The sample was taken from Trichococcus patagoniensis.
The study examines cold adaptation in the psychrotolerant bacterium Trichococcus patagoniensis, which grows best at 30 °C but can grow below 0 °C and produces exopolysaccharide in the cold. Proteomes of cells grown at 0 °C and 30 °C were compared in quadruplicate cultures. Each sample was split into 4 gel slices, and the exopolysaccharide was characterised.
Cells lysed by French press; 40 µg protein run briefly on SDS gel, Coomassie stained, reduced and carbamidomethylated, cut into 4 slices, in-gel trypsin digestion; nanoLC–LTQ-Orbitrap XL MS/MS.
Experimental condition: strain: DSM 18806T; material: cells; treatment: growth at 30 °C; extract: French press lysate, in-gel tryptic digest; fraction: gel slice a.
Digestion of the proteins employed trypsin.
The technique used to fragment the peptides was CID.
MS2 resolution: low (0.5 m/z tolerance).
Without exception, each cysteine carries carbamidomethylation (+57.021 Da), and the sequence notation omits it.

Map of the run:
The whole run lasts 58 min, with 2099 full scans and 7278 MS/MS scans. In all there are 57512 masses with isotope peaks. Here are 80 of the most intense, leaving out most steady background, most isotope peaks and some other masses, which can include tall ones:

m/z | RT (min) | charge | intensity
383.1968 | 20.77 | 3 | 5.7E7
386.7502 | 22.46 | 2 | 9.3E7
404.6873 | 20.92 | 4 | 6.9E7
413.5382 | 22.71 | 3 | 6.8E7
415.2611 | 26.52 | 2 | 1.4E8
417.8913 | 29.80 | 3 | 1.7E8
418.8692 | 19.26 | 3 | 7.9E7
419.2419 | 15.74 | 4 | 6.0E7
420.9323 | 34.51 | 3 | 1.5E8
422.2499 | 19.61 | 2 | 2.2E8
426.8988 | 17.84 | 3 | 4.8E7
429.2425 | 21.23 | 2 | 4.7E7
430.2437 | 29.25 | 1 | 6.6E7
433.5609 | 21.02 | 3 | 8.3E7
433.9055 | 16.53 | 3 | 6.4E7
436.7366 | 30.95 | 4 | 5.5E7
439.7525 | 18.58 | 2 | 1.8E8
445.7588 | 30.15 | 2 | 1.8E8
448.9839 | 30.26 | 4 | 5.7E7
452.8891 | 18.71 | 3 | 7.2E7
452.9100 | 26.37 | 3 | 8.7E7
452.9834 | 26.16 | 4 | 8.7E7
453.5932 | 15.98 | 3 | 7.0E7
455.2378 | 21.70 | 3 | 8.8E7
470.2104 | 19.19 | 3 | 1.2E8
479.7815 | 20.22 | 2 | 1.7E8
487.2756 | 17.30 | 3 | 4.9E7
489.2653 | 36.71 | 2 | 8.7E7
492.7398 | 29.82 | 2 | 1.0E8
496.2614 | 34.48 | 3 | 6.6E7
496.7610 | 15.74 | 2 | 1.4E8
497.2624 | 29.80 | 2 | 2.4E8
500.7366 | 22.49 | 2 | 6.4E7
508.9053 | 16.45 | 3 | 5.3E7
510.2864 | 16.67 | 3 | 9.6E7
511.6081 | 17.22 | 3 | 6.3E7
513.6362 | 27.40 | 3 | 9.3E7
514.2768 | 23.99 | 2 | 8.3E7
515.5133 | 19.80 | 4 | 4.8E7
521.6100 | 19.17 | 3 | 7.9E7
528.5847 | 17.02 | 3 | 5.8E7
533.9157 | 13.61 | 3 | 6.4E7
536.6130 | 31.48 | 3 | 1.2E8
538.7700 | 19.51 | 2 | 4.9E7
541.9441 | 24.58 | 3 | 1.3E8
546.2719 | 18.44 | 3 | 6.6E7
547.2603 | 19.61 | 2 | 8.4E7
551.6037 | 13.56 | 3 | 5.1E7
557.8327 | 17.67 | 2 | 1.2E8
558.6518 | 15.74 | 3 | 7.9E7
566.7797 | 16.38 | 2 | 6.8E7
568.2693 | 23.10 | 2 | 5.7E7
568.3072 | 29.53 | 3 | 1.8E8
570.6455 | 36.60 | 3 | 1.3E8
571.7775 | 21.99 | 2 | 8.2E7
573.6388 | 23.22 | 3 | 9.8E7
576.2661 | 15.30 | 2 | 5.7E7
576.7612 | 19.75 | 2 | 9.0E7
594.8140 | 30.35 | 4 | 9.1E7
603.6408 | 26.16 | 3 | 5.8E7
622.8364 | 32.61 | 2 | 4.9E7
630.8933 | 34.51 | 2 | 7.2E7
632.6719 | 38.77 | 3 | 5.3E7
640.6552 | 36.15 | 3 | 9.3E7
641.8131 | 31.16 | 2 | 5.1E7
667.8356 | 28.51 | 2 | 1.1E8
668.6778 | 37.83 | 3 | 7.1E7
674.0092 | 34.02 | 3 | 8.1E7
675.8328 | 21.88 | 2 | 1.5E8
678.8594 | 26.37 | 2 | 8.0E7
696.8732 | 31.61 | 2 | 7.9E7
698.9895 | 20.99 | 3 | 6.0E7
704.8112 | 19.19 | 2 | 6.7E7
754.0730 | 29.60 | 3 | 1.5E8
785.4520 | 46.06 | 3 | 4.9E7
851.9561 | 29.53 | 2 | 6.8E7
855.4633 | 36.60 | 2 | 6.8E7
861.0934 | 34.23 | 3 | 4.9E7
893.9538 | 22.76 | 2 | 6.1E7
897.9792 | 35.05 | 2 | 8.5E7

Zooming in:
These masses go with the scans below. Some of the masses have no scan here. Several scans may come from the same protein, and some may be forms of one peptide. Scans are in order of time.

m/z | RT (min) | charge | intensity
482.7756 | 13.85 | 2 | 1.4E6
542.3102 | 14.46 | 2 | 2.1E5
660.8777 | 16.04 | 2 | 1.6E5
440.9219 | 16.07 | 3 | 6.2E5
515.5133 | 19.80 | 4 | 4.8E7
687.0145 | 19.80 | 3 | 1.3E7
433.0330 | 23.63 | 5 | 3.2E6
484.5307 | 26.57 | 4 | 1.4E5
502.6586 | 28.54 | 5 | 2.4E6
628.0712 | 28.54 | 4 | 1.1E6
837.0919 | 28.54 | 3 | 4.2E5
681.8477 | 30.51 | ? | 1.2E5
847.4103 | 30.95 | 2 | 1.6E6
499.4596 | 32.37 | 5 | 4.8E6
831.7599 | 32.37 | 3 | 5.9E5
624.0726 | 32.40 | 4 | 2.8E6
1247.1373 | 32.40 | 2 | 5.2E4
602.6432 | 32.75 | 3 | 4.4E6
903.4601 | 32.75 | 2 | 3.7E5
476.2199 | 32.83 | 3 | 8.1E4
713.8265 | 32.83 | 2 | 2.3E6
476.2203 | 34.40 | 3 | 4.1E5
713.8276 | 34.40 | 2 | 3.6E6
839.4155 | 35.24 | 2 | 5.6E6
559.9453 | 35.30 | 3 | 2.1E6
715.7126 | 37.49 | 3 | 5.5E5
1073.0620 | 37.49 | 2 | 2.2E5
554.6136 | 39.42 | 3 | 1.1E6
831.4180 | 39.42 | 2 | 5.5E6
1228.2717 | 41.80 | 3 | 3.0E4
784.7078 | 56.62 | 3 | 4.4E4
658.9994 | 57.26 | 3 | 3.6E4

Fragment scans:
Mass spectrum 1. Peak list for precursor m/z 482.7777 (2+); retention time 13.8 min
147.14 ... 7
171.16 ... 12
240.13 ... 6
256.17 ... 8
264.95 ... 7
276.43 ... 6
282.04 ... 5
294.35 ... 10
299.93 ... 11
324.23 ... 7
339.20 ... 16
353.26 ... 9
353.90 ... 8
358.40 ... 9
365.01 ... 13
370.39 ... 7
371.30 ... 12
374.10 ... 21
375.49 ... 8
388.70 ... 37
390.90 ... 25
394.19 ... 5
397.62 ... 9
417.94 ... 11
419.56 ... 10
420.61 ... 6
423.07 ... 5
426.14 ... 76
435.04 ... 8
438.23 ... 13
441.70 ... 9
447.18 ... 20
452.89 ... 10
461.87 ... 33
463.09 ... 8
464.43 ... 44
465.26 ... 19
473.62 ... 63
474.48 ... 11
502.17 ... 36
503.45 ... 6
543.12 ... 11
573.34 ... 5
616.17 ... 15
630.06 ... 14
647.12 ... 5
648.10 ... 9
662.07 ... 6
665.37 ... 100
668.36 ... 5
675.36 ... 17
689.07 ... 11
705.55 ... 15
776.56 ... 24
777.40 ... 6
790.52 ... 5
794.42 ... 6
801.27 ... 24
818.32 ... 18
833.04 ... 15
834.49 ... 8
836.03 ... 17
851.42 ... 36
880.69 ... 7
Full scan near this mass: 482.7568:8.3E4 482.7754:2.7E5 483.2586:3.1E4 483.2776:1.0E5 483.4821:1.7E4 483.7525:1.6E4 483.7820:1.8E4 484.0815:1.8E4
Plausible peptides: {"LGEYKNLK": 0.99}
Fragment assignments: y5+ at 665.37; y7++ at 426.14; p-H2O++ at 473.62; y4+ at 502.17; y7+ at 851.42; y3+ at 374.10; b7+ at 818.32; b2+ at 171.16; b3+ at 299.93; y7-NH3+ at 834.49; y1+ at 147.14; y6+ at 794.42; b3-H2O+ at 282.04; b5-H2O+ at 573.34

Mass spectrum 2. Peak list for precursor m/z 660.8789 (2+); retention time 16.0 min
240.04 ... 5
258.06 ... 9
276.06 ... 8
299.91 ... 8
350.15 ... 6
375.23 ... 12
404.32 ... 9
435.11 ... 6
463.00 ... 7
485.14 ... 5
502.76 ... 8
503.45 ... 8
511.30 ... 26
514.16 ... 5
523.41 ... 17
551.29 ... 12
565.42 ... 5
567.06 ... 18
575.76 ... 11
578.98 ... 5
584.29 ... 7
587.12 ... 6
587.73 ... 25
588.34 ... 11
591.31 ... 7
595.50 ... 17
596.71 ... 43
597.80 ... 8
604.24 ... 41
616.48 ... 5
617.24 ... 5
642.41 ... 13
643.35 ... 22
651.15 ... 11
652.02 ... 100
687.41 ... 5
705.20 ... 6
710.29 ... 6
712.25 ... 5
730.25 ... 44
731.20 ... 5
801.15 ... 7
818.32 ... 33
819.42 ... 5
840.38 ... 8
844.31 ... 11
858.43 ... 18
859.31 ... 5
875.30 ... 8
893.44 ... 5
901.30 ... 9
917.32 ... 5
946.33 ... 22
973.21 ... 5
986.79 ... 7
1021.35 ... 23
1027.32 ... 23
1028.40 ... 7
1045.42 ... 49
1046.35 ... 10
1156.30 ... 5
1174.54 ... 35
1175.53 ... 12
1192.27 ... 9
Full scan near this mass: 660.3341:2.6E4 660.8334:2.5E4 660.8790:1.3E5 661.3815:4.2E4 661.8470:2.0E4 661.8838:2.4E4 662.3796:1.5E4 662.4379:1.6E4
Against scan 1, this peptide measures about 356.20 Da heavier. The peaks in common include that scan's b7+. Moved by the same mass, divided by the ion's charge: that scan's y3+ to 730.25 (y6+ here), y4+ to 858.43 (y7+ here), y5+ to 1021.35 (y8+ here), y7++ to 604.24 (y10++ here).
Plausible peptides: {"LGEYKNLKVEK": 0.99}
Fragment assignments: p-H2O++ at 652.02; b9+ at 1045.42; y6+ at 730.25; y10++ at 604.24; b10+ at 1174.54; b7+ at 818.32; y8++ at 511.30; b10++ at 587.73; y8+ at 1021.35; b9-H2O+ at 1027.32; b8+ at 946.33; y7+ at 858.43; b9++ at 523.41; y3+ at 375.23; b10+ isotope at 1175.53; y9++ at 575.76; b9+ isotope at 1046.35; y2-H2O+ at 258.06; y7-H2O+ at 840.38; y2+ at 276.06; b4+ at 463.00; b5+ at 591.31; b7-NH3+ at 801.15; a4+ at 435.11; b6+ at 705.20; b7+ isotope at 819.42; y6+ isotope at 731.20; b6-H2O+ at 687.41; y4-H2O+ at 485.14; y6-H2O+ at 712.25; y7+ isotope at 859.31

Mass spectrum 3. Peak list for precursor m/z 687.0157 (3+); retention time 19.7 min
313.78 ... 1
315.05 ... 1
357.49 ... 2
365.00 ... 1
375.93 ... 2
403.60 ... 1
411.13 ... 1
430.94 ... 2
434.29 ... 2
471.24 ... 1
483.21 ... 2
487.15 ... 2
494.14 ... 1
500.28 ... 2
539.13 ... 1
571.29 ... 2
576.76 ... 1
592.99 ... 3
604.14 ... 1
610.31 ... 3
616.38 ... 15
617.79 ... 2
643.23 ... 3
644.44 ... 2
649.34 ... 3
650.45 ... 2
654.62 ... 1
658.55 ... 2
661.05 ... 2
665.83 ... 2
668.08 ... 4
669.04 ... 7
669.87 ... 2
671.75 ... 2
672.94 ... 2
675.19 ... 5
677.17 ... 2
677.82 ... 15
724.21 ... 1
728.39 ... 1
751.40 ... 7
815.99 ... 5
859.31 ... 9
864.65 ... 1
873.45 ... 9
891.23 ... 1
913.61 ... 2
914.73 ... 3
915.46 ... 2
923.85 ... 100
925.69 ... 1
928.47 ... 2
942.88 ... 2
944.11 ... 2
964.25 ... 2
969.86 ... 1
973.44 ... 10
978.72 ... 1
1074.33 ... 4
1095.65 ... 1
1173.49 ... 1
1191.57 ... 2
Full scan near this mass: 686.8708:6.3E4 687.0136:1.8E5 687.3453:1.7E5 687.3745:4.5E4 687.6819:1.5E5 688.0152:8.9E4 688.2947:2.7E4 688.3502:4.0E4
Plausible peptides: {"IVTLEGDVIHAGGSM[Oxidation]TGGATR isolated at M+1": 0.99}
Fragment assignments: y19++ at 923.85; y13++ at 616.38; y20++ at 973.44; b14++ at 675.19; y20+++ at 649.34

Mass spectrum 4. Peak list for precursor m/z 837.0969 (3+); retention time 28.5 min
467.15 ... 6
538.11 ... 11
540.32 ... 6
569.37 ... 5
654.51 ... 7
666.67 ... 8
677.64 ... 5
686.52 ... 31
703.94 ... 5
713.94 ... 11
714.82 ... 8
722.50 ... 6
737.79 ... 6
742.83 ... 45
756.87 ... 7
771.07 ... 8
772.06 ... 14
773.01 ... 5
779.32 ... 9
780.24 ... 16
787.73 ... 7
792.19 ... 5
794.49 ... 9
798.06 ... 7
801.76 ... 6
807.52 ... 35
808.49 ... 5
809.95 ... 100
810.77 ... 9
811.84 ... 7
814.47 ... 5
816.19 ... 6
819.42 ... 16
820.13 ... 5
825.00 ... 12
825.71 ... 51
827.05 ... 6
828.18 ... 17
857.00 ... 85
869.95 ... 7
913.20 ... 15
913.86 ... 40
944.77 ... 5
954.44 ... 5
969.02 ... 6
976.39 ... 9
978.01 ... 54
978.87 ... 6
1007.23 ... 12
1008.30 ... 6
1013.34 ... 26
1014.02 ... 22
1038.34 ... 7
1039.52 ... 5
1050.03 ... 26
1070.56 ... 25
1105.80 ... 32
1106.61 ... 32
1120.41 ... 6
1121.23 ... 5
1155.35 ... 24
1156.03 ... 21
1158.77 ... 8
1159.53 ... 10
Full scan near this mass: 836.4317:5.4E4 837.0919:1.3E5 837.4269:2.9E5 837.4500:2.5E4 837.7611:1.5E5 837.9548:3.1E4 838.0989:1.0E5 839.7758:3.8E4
Plausible peptides: {"QAVANAEIVELPHVM[Oxidation]VHDEVHR": 0.99}
Fragment assignments: b15++ at 809.95; y14++ at 857.00; y16++ at 978.01; y12++ at 742.83; y15++ at 913.86; y13++ at 807.52; y19++ at 1105.80; y11++ at 686.52; y17++ at 1013.34; b19++ at 1050.03; y18++ at 1070.56; y20++ at 1156.03; b21-NH3++ or b21-H2O++ at 1159.53; b18-H2O++ at 976.39; b8-H2O+ or b21+++ at 779.32; y21+++ at 794.49; y8+ at 1038.34; y4+ at 540.32; y8+ isotope at 1039.52

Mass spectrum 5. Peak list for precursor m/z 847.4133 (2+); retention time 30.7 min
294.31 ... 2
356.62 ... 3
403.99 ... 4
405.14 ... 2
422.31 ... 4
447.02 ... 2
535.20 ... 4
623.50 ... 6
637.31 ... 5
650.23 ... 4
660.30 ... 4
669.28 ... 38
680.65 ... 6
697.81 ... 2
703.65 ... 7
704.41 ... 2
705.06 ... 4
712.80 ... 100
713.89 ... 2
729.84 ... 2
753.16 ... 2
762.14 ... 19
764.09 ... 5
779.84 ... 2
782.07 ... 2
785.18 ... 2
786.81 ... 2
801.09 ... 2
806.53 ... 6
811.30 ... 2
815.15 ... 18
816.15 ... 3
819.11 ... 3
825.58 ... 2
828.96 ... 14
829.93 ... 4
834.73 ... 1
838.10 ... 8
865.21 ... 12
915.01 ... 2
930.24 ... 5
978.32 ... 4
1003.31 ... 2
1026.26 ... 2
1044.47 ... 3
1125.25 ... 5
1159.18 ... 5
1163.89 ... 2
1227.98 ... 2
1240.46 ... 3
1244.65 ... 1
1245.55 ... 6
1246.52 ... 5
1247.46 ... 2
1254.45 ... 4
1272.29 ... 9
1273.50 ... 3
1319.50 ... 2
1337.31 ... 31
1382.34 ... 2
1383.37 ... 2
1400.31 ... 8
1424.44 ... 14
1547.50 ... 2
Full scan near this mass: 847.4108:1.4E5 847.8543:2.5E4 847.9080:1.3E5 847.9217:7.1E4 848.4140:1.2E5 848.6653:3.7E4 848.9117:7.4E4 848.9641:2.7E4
Plausible peptides: {"GLVSPDM[Oxidation]LTNDIQM[Oxidation]K": 0.99}
Fragment assignments: y12++ at 712.80; y11++ at 669.28; y11+ at 1337.31; y13++ at 762.14; b8+ at 828.96; y12+ at 1424.44; y7+ at 865.21; b12+ at 1272.29; p-H2O++ at 838.10; b13+ at 1400.31; y6+ at 764.09; b11+ at 1159.18; y9+ at 1125.25; b9+ at 930.24; y4+ at 535.20; b12-H2O+ at 1254.45; b8+ isotope at 829.93; y5+ at 650.23; y8+ at 978.32; y3-H2O+ at 403.99; y10+ at 1240.46; b10+ at 1044.47; a8+ at 801.09; b14+ at 1547.50; b13-NH3+ at 1383.37; b8-H2O+ at 811.30; b10-H2O+ at 1026.26

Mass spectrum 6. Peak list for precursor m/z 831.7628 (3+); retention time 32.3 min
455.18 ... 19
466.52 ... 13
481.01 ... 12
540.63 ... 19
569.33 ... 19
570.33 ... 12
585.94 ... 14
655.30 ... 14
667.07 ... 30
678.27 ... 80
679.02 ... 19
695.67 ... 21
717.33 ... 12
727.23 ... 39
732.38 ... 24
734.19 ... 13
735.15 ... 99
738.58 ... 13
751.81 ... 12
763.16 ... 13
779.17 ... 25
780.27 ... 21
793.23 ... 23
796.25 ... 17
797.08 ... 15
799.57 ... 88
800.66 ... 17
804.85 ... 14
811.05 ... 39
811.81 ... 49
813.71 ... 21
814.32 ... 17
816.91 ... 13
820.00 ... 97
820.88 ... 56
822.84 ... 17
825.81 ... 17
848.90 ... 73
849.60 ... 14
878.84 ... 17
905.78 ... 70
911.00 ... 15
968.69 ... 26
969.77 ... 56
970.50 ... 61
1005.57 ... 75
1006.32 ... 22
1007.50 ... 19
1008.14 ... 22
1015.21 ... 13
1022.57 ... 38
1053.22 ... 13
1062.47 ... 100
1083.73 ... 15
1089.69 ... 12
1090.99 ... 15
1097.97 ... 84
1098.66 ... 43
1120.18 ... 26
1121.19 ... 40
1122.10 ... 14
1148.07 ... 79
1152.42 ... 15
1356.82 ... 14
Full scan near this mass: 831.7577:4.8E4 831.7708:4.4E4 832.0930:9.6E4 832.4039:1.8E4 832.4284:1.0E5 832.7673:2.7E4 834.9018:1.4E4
Compared with scan 4, this peptide measures about 16.00 Da lighter. Moved by the same mass, divided by the ion's charge: that scan's y8+ to 1022.57, y11++ to 678.27, y12++ to 735.15, y13++ to 799.57, y14++ to 848.90.
Plausible peptides: {"QAVANAEIVELPHVMVHDEVHR": 0.99}
Fragment assignments: y18++ at 1062.47; y12++ at 735.15; y13++ at 799.57; y19++ at 1097.97; y11++ at 678.27; y20++ at 1148.07; y17++ at 1005.57; y14++ at 848.90; y15++ at 905.78; y16++ at 969.77; y8+ at 1022.57; b18-H2O++ at 968.69; p-H2O+++ at 825.81; b17-H2O++ at 911.00; y5+ at 655.30

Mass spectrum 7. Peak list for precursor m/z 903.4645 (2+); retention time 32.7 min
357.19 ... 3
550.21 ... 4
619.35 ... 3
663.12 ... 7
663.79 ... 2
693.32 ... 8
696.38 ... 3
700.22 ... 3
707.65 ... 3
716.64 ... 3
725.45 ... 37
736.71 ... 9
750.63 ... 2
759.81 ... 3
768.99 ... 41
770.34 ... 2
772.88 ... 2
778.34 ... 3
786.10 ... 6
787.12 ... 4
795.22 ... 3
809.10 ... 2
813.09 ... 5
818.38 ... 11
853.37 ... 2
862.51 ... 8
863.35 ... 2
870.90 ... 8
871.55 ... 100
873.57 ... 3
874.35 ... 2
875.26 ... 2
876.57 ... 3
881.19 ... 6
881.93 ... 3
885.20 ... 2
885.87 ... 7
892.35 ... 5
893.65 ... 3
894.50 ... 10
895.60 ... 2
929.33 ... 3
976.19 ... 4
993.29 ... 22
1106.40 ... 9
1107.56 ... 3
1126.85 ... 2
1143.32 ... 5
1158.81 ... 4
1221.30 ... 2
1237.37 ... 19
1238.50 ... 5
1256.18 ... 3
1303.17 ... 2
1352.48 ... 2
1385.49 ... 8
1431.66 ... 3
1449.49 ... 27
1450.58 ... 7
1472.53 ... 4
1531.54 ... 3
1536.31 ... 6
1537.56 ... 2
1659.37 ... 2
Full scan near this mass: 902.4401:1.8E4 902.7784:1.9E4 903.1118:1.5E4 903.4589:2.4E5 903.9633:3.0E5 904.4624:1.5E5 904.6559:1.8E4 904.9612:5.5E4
Relative to scan 5, the neutral mass is about 112.10 Da heavier. Moved by the same mass, divided by the ion's charge: scan 5's y9+ to 1237.37 (y10+ here), y10+ to 1352.48 (y11+ here), y11+ to 1449.49 (y12+ here), y11++ to 725.45 (y12++ here), y12++ to 768.99 (y13++ here).
Plausible peptides: {"GLVSPDMLTNDIQM[Oxidation]KK": 0.99}
Fragment assignments: y13++ at 768.99; y12++ at 725.45; y12+ at 1449.49; y8+ at 993.29; y10+ at 1237.37; y14++ at 818.38; p-H2O++ at 894.50; y9+ at 1106.40; y5+ at 663.12; y12+ isotope at 1450.58; b11+ at 1143.32; y7+ at 892.35; b8+ at 813.09; y4+ at 550.21; y8-NH3+ at 976.19; y9+ isotope at 1107.56; b14+ at 1531.54; y10++ at 619.35; b7+ at 700.22; y6+ at 778.34; b4+ at 357.19; b8-H2O+ at 795.22; y11+ at 1352.48

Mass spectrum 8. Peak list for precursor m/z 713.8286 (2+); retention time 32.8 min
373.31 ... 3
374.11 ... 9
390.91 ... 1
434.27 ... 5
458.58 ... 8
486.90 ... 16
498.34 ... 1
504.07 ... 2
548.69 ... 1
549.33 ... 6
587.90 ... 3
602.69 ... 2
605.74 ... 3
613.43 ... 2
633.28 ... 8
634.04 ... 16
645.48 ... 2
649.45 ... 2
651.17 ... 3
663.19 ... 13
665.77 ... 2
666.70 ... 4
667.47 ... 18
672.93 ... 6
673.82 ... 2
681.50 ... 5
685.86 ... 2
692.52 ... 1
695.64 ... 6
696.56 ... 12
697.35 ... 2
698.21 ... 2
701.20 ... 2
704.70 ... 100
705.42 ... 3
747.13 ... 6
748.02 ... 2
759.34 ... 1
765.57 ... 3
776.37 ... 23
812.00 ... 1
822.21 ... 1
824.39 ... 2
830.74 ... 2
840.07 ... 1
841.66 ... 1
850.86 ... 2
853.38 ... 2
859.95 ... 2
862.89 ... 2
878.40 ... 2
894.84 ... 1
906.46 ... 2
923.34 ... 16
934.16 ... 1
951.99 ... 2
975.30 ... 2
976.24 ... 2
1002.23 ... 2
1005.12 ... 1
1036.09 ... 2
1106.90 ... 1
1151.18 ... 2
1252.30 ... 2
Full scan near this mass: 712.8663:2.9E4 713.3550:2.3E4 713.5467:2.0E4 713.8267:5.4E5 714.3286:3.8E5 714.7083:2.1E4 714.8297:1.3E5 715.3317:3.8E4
Plausible peptides: {"QM[Oxidation]DLFLNDMQR": 0.99}
Fragment assignments: p-H2O++ at 704.70; y6+ at 776.37; y7+ at 923.34; b4-NH3+ at 486.90; b5-NH3+ at 634.04; y5+ at 663.19; b3-NH3+ at 374.11; b5-H2O+ at 633.28; y4+ at 549.33; y3+ at 434.27; b5+ at 651.17; b8-H2O+ at 975.30; y7-NH3+ at 906.46; b10+ at 1252.30

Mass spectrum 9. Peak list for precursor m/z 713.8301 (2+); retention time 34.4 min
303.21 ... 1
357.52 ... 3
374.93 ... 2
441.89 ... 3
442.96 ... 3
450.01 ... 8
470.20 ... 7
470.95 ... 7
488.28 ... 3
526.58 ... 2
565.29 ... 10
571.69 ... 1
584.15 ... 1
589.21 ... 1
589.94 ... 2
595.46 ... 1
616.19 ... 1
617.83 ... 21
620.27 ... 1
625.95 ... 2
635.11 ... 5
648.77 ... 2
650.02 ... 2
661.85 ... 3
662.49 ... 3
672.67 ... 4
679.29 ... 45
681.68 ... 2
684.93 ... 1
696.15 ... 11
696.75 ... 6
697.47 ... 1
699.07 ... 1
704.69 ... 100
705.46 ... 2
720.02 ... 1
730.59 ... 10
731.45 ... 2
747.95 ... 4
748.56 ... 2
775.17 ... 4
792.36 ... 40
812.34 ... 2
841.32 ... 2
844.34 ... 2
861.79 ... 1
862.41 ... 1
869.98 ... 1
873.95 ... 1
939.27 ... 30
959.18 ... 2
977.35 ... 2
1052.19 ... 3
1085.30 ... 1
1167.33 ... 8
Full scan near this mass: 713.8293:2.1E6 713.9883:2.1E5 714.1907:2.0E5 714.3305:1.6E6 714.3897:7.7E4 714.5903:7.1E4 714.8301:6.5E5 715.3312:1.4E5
Plausible peptides: {"QMDLFLNDM[Oxidation]QR": 0.99}
Fragment assignments: p-H2O++ at 704.69; y5+ at 679.29; y6+ at 792.36; y7+ at 939.27; y4+ at 565.29; y9+ at 1167.33; y3+ at 450.01; b4-NH3+ at 470.95; b5+ at 635.11; y6-NH3+ at 775.17; y8+ at 1052.19; b4+ at 488.28; b8-H2O+ at 959.18; b8+ at 977.35

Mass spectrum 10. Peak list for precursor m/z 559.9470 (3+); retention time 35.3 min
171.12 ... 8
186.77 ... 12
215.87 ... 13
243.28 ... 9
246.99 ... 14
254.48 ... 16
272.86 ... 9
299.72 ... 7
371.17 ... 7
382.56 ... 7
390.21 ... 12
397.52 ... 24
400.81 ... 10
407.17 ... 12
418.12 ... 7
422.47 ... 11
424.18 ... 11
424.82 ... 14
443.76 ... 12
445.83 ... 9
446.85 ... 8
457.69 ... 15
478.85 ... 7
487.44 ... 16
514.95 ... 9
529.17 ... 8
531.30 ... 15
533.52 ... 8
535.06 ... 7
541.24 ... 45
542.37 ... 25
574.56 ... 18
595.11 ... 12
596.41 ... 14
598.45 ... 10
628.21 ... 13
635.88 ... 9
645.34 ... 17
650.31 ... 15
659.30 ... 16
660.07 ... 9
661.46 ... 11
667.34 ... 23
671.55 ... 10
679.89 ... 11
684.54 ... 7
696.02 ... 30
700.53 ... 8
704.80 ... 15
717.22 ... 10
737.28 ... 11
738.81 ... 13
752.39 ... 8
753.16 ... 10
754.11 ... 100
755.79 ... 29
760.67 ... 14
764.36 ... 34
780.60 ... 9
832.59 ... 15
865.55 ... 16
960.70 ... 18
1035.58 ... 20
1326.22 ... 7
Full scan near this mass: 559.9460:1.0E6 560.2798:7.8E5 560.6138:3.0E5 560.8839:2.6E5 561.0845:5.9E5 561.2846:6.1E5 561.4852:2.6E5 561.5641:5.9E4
Compared with scan 5, the neutral mass is about 15.99 Da lighter. The peaks in common include that scan's y4+, y5+, y6+ and y7+. Moved by the same mass, divided by the ion's charge: that scan's y11++ to 661.46, y12++ to 704.80, y13++ to 754.11.
Plausible peptides: {"GLVSPDMLTNDIQM[Oxidation]K": 0.99}
Fragment assignments: y13++ at 754.11; a6+ at 541.24; y6+ at 764.36; y12-H2O++ at 696.02; y7+ at 865.55; b9++ at 457.69; y5+ at 650.31; y12++ at 704.80; b8++ at 407.17; y11++ at 661.46; b10++ at 514.95; b2+ at 171.12; b7+ at 700.53; y4+ at 535.06; y6++ at 382.56

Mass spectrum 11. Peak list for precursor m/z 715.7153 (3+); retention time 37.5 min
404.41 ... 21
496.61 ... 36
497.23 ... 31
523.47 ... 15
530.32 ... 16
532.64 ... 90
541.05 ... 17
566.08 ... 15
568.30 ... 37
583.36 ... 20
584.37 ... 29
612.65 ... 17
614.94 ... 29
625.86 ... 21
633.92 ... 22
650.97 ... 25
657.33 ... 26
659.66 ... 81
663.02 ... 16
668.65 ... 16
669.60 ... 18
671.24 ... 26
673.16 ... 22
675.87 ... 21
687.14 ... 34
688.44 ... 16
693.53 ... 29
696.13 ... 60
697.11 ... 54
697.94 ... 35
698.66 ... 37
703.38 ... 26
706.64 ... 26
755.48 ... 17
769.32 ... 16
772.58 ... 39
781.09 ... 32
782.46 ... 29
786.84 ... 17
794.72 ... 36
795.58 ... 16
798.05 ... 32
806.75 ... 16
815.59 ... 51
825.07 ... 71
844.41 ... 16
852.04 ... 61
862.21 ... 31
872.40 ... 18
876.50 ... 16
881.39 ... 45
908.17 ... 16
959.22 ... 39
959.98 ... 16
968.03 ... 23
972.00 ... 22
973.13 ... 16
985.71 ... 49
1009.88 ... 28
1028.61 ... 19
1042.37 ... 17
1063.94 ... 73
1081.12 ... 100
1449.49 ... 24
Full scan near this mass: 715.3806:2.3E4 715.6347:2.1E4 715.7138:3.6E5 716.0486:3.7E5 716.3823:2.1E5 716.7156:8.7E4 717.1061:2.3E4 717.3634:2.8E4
Plausible peptides: {"ALAQLSPTLDAPSAIYEQTR": 0.90}
Fragment assignments: b14-H2O++ at 659.66; y15++ at 825.07; y5+ at 696.13; b19++ at 985.71; y16++ at 881.39; y10++ at 568.30; y14++ at 781.09; b16-H2O++ at 798.05; b5+ at 497.23; b8+ at 782.46; b6+ at 584.37; b15+ at 1449.49; y18-H2O++ at 972.00; y11++ at 625.86; y19-H2O++ at 1028.61; y16-H2O++ at 872.40; b11++ at 541.05; b16++ at 806.75; b14++ at 668.65

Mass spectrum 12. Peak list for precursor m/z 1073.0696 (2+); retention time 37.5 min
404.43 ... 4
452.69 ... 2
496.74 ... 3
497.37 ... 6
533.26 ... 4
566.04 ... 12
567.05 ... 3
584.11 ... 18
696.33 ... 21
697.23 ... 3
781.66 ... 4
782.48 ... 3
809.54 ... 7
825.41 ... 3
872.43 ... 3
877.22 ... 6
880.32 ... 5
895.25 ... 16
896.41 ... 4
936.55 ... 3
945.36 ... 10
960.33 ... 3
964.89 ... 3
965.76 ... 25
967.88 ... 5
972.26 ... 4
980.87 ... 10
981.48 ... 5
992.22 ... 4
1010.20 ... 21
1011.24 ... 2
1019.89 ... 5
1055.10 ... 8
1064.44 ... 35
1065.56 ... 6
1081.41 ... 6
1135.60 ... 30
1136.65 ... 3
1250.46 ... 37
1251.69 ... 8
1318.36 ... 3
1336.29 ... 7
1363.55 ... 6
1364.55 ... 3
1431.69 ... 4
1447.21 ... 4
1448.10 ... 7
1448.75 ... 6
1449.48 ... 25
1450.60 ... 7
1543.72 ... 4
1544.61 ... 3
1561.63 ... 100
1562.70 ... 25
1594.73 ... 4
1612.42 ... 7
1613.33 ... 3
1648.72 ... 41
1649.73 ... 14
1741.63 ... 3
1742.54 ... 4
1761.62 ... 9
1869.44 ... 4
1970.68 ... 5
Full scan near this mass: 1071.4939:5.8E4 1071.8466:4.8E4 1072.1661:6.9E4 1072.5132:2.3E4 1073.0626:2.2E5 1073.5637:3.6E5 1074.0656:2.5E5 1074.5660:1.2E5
Same neutral mass as scan 11, at another charge and at about the same time. Shared peaks include that scan's b6+, b15+ and y5+.
Plausible peptides: {"ALAQLSPTLDAPSAIYEQTR": 0.99}
Fragment assignments: y14+ at 1561.63; y15+ at 1648.72; y11+ at 1250.46; y10+ at 1135.60; b15+ at 1449.48; y14+ isotope at 1562.70; y5+ at 696.33; b10+ at 1010.20; b6+ at 584.11; b9+ at 895.25; y15+ isotope at 1649.73; b6-H2O+ at 566.04; y18++ at 980.87; y17++ at 945.36; y16+ at 1761.62; b15+ isotope at 1450.60; b9-H2O+ at 877.22; b11+ at 1081.41; y12+ at 1363.55; y7+ at 880.32; b19+ at 1970.68; b10-H2O+ at 992.22; y14-H2O+ at 1543.72; b15-H2O+ at 1431.69; b16-H2O+ at 1594.73; b9+ isotope at 896.41; y4+ at 533.26; y12+ isotope at 1364.55; b17+ at 1741.63; y5+ isotope at 697.23; y10+ isotope at 1136.65; b10+ isotope at 1011.24

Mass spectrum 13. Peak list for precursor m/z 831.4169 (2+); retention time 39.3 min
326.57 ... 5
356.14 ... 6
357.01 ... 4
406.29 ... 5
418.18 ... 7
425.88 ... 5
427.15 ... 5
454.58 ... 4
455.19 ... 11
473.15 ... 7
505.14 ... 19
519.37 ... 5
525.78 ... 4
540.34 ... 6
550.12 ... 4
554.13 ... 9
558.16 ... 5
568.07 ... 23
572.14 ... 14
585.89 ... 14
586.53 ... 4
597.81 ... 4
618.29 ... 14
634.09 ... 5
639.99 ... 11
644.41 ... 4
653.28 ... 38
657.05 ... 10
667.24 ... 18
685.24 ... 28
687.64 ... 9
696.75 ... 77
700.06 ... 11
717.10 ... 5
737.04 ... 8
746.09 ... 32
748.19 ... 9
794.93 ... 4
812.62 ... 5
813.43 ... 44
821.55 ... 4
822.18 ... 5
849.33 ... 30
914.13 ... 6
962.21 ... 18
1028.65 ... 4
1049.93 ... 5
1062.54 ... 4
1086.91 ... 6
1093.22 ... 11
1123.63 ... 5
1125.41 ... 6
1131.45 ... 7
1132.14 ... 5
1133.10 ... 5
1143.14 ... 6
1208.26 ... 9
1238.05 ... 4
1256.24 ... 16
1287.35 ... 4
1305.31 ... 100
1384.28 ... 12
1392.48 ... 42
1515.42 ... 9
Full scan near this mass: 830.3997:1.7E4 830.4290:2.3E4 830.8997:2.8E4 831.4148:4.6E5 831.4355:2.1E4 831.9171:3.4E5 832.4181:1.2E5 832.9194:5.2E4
Against scan 10, this peptide measures about 16.00 Da lighter. Recurring here: scan 10's b7+. Moved by the same mass, divided by the ion's charge: that scan's y5+ to 634.09, y6+ to 748.19, y7+ to 849.33, y11++ to 653.28, y12++ to 696.75.
Plausible peptides: {"GLVSPDMLTNDIQMK": 0.99}
Fragment assignments: y11+ at 1305.31; y12++ at 696.75; b8+ at 813.43; y12+ at 1392.48; y11++ at 653.28; y13++ at 746.09; y7+ at 849.33; y8+ at 962.21; b12+ at 1256.24; b13+ at 1384.28; b7+ at 700.06; y9+ at 1093.22; y10+ at 1208.26; y6+ at 748.19; b14+ at 1515.42; y12-H2O++ at 687.64; b11+ at 1143.14; b11-H2O+ at 1125.41; b9+ at 914.13; a5+ at 425.88; p-H2O++ at 822.18; y5+ at 634.09; y11-H2O+ at 1287.35

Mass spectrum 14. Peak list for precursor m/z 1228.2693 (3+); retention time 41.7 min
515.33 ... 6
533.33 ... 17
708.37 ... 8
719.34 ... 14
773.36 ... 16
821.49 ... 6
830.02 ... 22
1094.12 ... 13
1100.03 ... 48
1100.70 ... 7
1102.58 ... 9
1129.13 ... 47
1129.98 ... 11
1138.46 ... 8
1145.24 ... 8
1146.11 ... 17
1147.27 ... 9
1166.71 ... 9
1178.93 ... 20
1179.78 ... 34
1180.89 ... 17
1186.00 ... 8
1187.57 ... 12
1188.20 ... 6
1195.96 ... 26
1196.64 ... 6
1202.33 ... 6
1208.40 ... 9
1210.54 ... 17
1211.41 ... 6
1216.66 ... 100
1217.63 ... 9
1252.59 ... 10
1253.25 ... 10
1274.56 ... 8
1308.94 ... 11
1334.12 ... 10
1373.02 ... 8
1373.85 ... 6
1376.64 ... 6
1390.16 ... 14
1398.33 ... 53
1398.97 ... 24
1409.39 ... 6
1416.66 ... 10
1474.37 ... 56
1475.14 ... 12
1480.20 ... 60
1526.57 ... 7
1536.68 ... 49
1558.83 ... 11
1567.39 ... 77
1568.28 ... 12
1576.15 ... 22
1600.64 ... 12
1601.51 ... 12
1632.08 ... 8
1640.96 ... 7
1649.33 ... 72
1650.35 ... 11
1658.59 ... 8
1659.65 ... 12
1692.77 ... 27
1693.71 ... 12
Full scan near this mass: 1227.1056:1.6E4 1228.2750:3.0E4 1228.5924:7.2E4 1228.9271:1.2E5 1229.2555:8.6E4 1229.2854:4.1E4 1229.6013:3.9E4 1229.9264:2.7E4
Plausible peptides: {"QGISPELYYQITGTTEKDLHVQMESDADERTK": 0.90}
Fragment assignments: y28++ at 1649.33; y24++ at 1398.33; y26++ at 1536.68; y28+++ at 1100.03; y29+++ or b20-H2O++ at 1129.13; b10+ or b31+++ at 1179.78; y29++ at 1692.77; y21++ at 1195.96; b28++ at 1576.15; y4+ at 533.33; y13++ at 773.36; y6+ at 719.34; b29+++ or y28-H2O+++ at 1094.12; y27++ at 1600.64; y22++ at 1252.59; y30+++ at 1166.71; b11-H2O+ at 1274.56; b20++ at 1138.46; b7-NH3+ at 708.37; y14+ at 1658.59; b12-NH3+ at 1376.64; y4-H2O+ at 515.33

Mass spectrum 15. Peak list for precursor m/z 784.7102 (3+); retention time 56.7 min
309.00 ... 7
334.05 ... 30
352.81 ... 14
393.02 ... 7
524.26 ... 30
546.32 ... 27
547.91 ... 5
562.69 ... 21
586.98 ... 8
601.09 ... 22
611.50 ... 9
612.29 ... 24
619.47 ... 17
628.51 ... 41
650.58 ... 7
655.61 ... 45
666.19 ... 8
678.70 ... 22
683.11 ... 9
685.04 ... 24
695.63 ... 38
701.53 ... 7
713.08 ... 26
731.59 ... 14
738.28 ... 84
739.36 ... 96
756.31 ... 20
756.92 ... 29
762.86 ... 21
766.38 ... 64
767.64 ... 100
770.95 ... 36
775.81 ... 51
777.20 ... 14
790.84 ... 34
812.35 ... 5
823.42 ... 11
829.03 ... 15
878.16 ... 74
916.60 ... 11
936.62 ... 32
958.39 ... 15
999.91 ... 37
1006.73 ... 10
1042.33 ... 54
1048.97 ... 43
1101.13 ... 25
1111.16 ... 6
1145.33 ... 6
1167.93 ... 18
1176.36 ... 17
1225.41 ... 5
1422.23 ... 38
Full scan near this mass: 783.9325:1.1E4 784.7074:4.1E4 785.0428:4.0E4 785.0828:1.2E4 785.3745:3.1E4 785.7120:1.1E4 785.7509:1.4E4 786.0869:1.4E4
Plausible peptides: no reliable match

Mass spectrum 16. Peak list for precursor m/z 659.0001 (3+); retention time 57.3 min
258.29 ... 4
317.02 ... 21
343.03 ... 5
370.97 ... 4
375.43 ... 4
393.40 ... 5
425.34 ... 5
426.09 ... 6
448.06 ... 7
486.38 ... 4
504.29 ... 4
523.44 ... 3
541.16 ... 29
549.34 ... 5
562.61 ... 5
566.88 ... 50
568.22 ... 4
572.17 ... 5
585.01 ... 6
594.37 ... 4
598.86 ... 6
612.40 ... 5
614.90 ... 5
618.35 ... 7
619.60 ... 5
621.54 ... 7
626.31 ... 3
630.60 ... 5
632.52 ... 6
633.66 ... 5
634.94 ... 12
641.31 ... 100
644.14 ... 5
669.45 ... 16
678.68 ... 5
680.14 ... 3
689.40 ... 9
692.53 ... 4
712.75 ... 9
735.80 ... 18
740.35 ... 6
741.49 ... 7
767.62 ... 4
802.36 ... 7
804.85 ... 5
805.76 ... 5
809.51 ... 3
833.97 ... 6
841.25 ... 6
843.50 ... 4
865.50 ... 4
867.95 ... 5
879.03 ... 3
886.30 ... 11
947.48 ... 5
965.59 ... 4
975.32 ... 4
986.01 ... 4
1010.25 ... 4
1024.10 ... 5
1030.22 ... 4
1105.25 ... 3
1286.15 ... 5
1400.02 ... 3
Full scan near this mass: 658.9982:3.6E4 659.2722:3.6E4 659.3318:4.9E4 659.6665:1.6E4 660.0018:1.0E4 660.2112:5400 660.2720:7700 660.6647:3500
Plausible peptides: {"GFDSVIDYLLYGQEVTR": 0.99}
Fragment assignments: y5++ at 317.02; y12++ at 735.80; b11-H2O++ at 634.94; y15++ at 886.30; y6+ at 689.40; y10++ at 621.54; y5+ at 632.52; y4+ at 504.29; y8+ at 965.59; y3+ at 375.43

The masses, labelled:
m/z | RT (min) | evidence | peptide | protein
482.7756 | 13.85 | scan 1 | LGEYKNLK | tig
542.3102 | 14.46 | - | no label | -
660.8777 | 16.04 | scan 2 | LGEYKNLKVEK | tig
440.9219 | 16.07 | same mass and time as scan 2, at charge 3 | LGEYKNLKVEK | tig
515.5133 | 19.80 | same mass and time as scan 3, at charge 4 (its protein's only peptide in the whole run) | IVTLEGDVIHAGGSM[Oxidation]TGGATR isolated at M+1 | smc (rests on one peptide)
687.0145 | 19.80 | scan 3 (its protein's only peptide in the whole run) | IVTLEGDVIHAGGSM[Oxidation]TGGATR isolated at M+1 | smc (rests on one peptide)
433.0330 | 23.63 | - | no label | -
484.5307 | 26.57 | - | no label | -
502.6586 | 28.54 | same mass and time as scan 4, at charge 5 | QAVANAEIVELPHVM[Oxidation]VHDEVHR | tig
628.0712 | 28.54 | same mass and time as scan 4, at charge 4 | QAVANAEIVELPHVM[Oxidation]VHDEVHR | tig
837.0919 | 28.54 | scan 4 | QAVANAEIVELPHVM[Oxidation]VHDEVHR | tig
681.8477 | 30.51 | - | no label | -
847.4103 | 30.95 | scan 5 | GLVSPDM[Oxidation]LTNDIQM[Oxidation]K | tig
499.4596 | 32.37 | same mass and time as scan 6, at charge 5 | QAVANAEIVELPHVMVHDEVHR | tig
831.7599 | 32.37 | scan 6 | QAVANAEIVELPHVMVHDEVHR | tig
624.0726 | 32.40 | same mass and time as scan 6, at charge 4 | QAVANAEIVELPHVMVHDEVHR | tig
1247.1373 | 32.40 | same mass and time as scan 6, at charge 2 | QAVANAEIVELPHVMVHDEVHR | tig
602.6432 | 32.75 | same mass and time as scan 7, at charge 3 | GLVSPDMLTNDIQM[Oxidation]KK | tig
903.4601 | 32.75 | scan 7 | GLVSPDMLTNDIQM[Oxidation]KK | tig
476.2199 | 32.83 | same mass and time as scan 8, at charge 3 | QM[Oxidation]DLFLNDMQR | tig
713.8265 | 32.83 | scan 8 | QM[Oxidation]DLFLNDMQR | tig
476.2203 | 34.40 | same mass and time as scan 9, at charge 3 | QMDLFLNDM[Oxidation]QR | tig
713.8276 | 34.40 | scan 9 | QMDLFLNDM[Oxidation]QR | tig
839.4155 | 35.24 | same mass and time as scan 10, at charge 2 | GLVSPDMLTNDIQM[Oxidation]K | tig
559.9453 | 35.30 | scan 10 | GLVSPDMLTNDIQM[Oxidation]K | tig
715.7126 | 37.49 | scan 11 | ALAQLSPTLDAPSAIYEQTR | Oligopeptidase F (A0A2T5IHP8)
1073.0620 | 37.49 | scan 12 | ALAQLSPTLDAPSAIYEQTR | Oligopeptidase F (A0A2T5IHP8)
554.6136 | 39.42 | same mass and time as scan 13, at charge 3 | GLVSPDMLTNDIQMK | tig
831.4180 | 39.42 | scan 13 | GLVSPDMLTNDIQMK | tig
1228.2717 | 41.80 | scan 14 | QGISPELYYQITGTTEKDLHVQMESDADERTK | tig
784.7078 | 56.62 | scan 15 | no label | -
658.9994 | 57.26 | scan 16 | GFDSVIDYLLYGQEVTR | Oligopeptidase F (A0A2T5IHP8)

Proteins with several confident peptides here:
- Scans 1, 2, 4, 5, 6, 7, 8, 9, 10, 13 and 14: 7 peptides of Trigger factor (tig, A0A2T5ILQ5). These scans cover residues 118-128, 294-358 and 399-414 of its 426 residues.
- Scans 11, 12 and 16: 2 peptides of Oligopeptidase F (C8U37_11454, A0A2T5IHP8). These scans cover residues 157-176 and 249-265 of its 602 residues.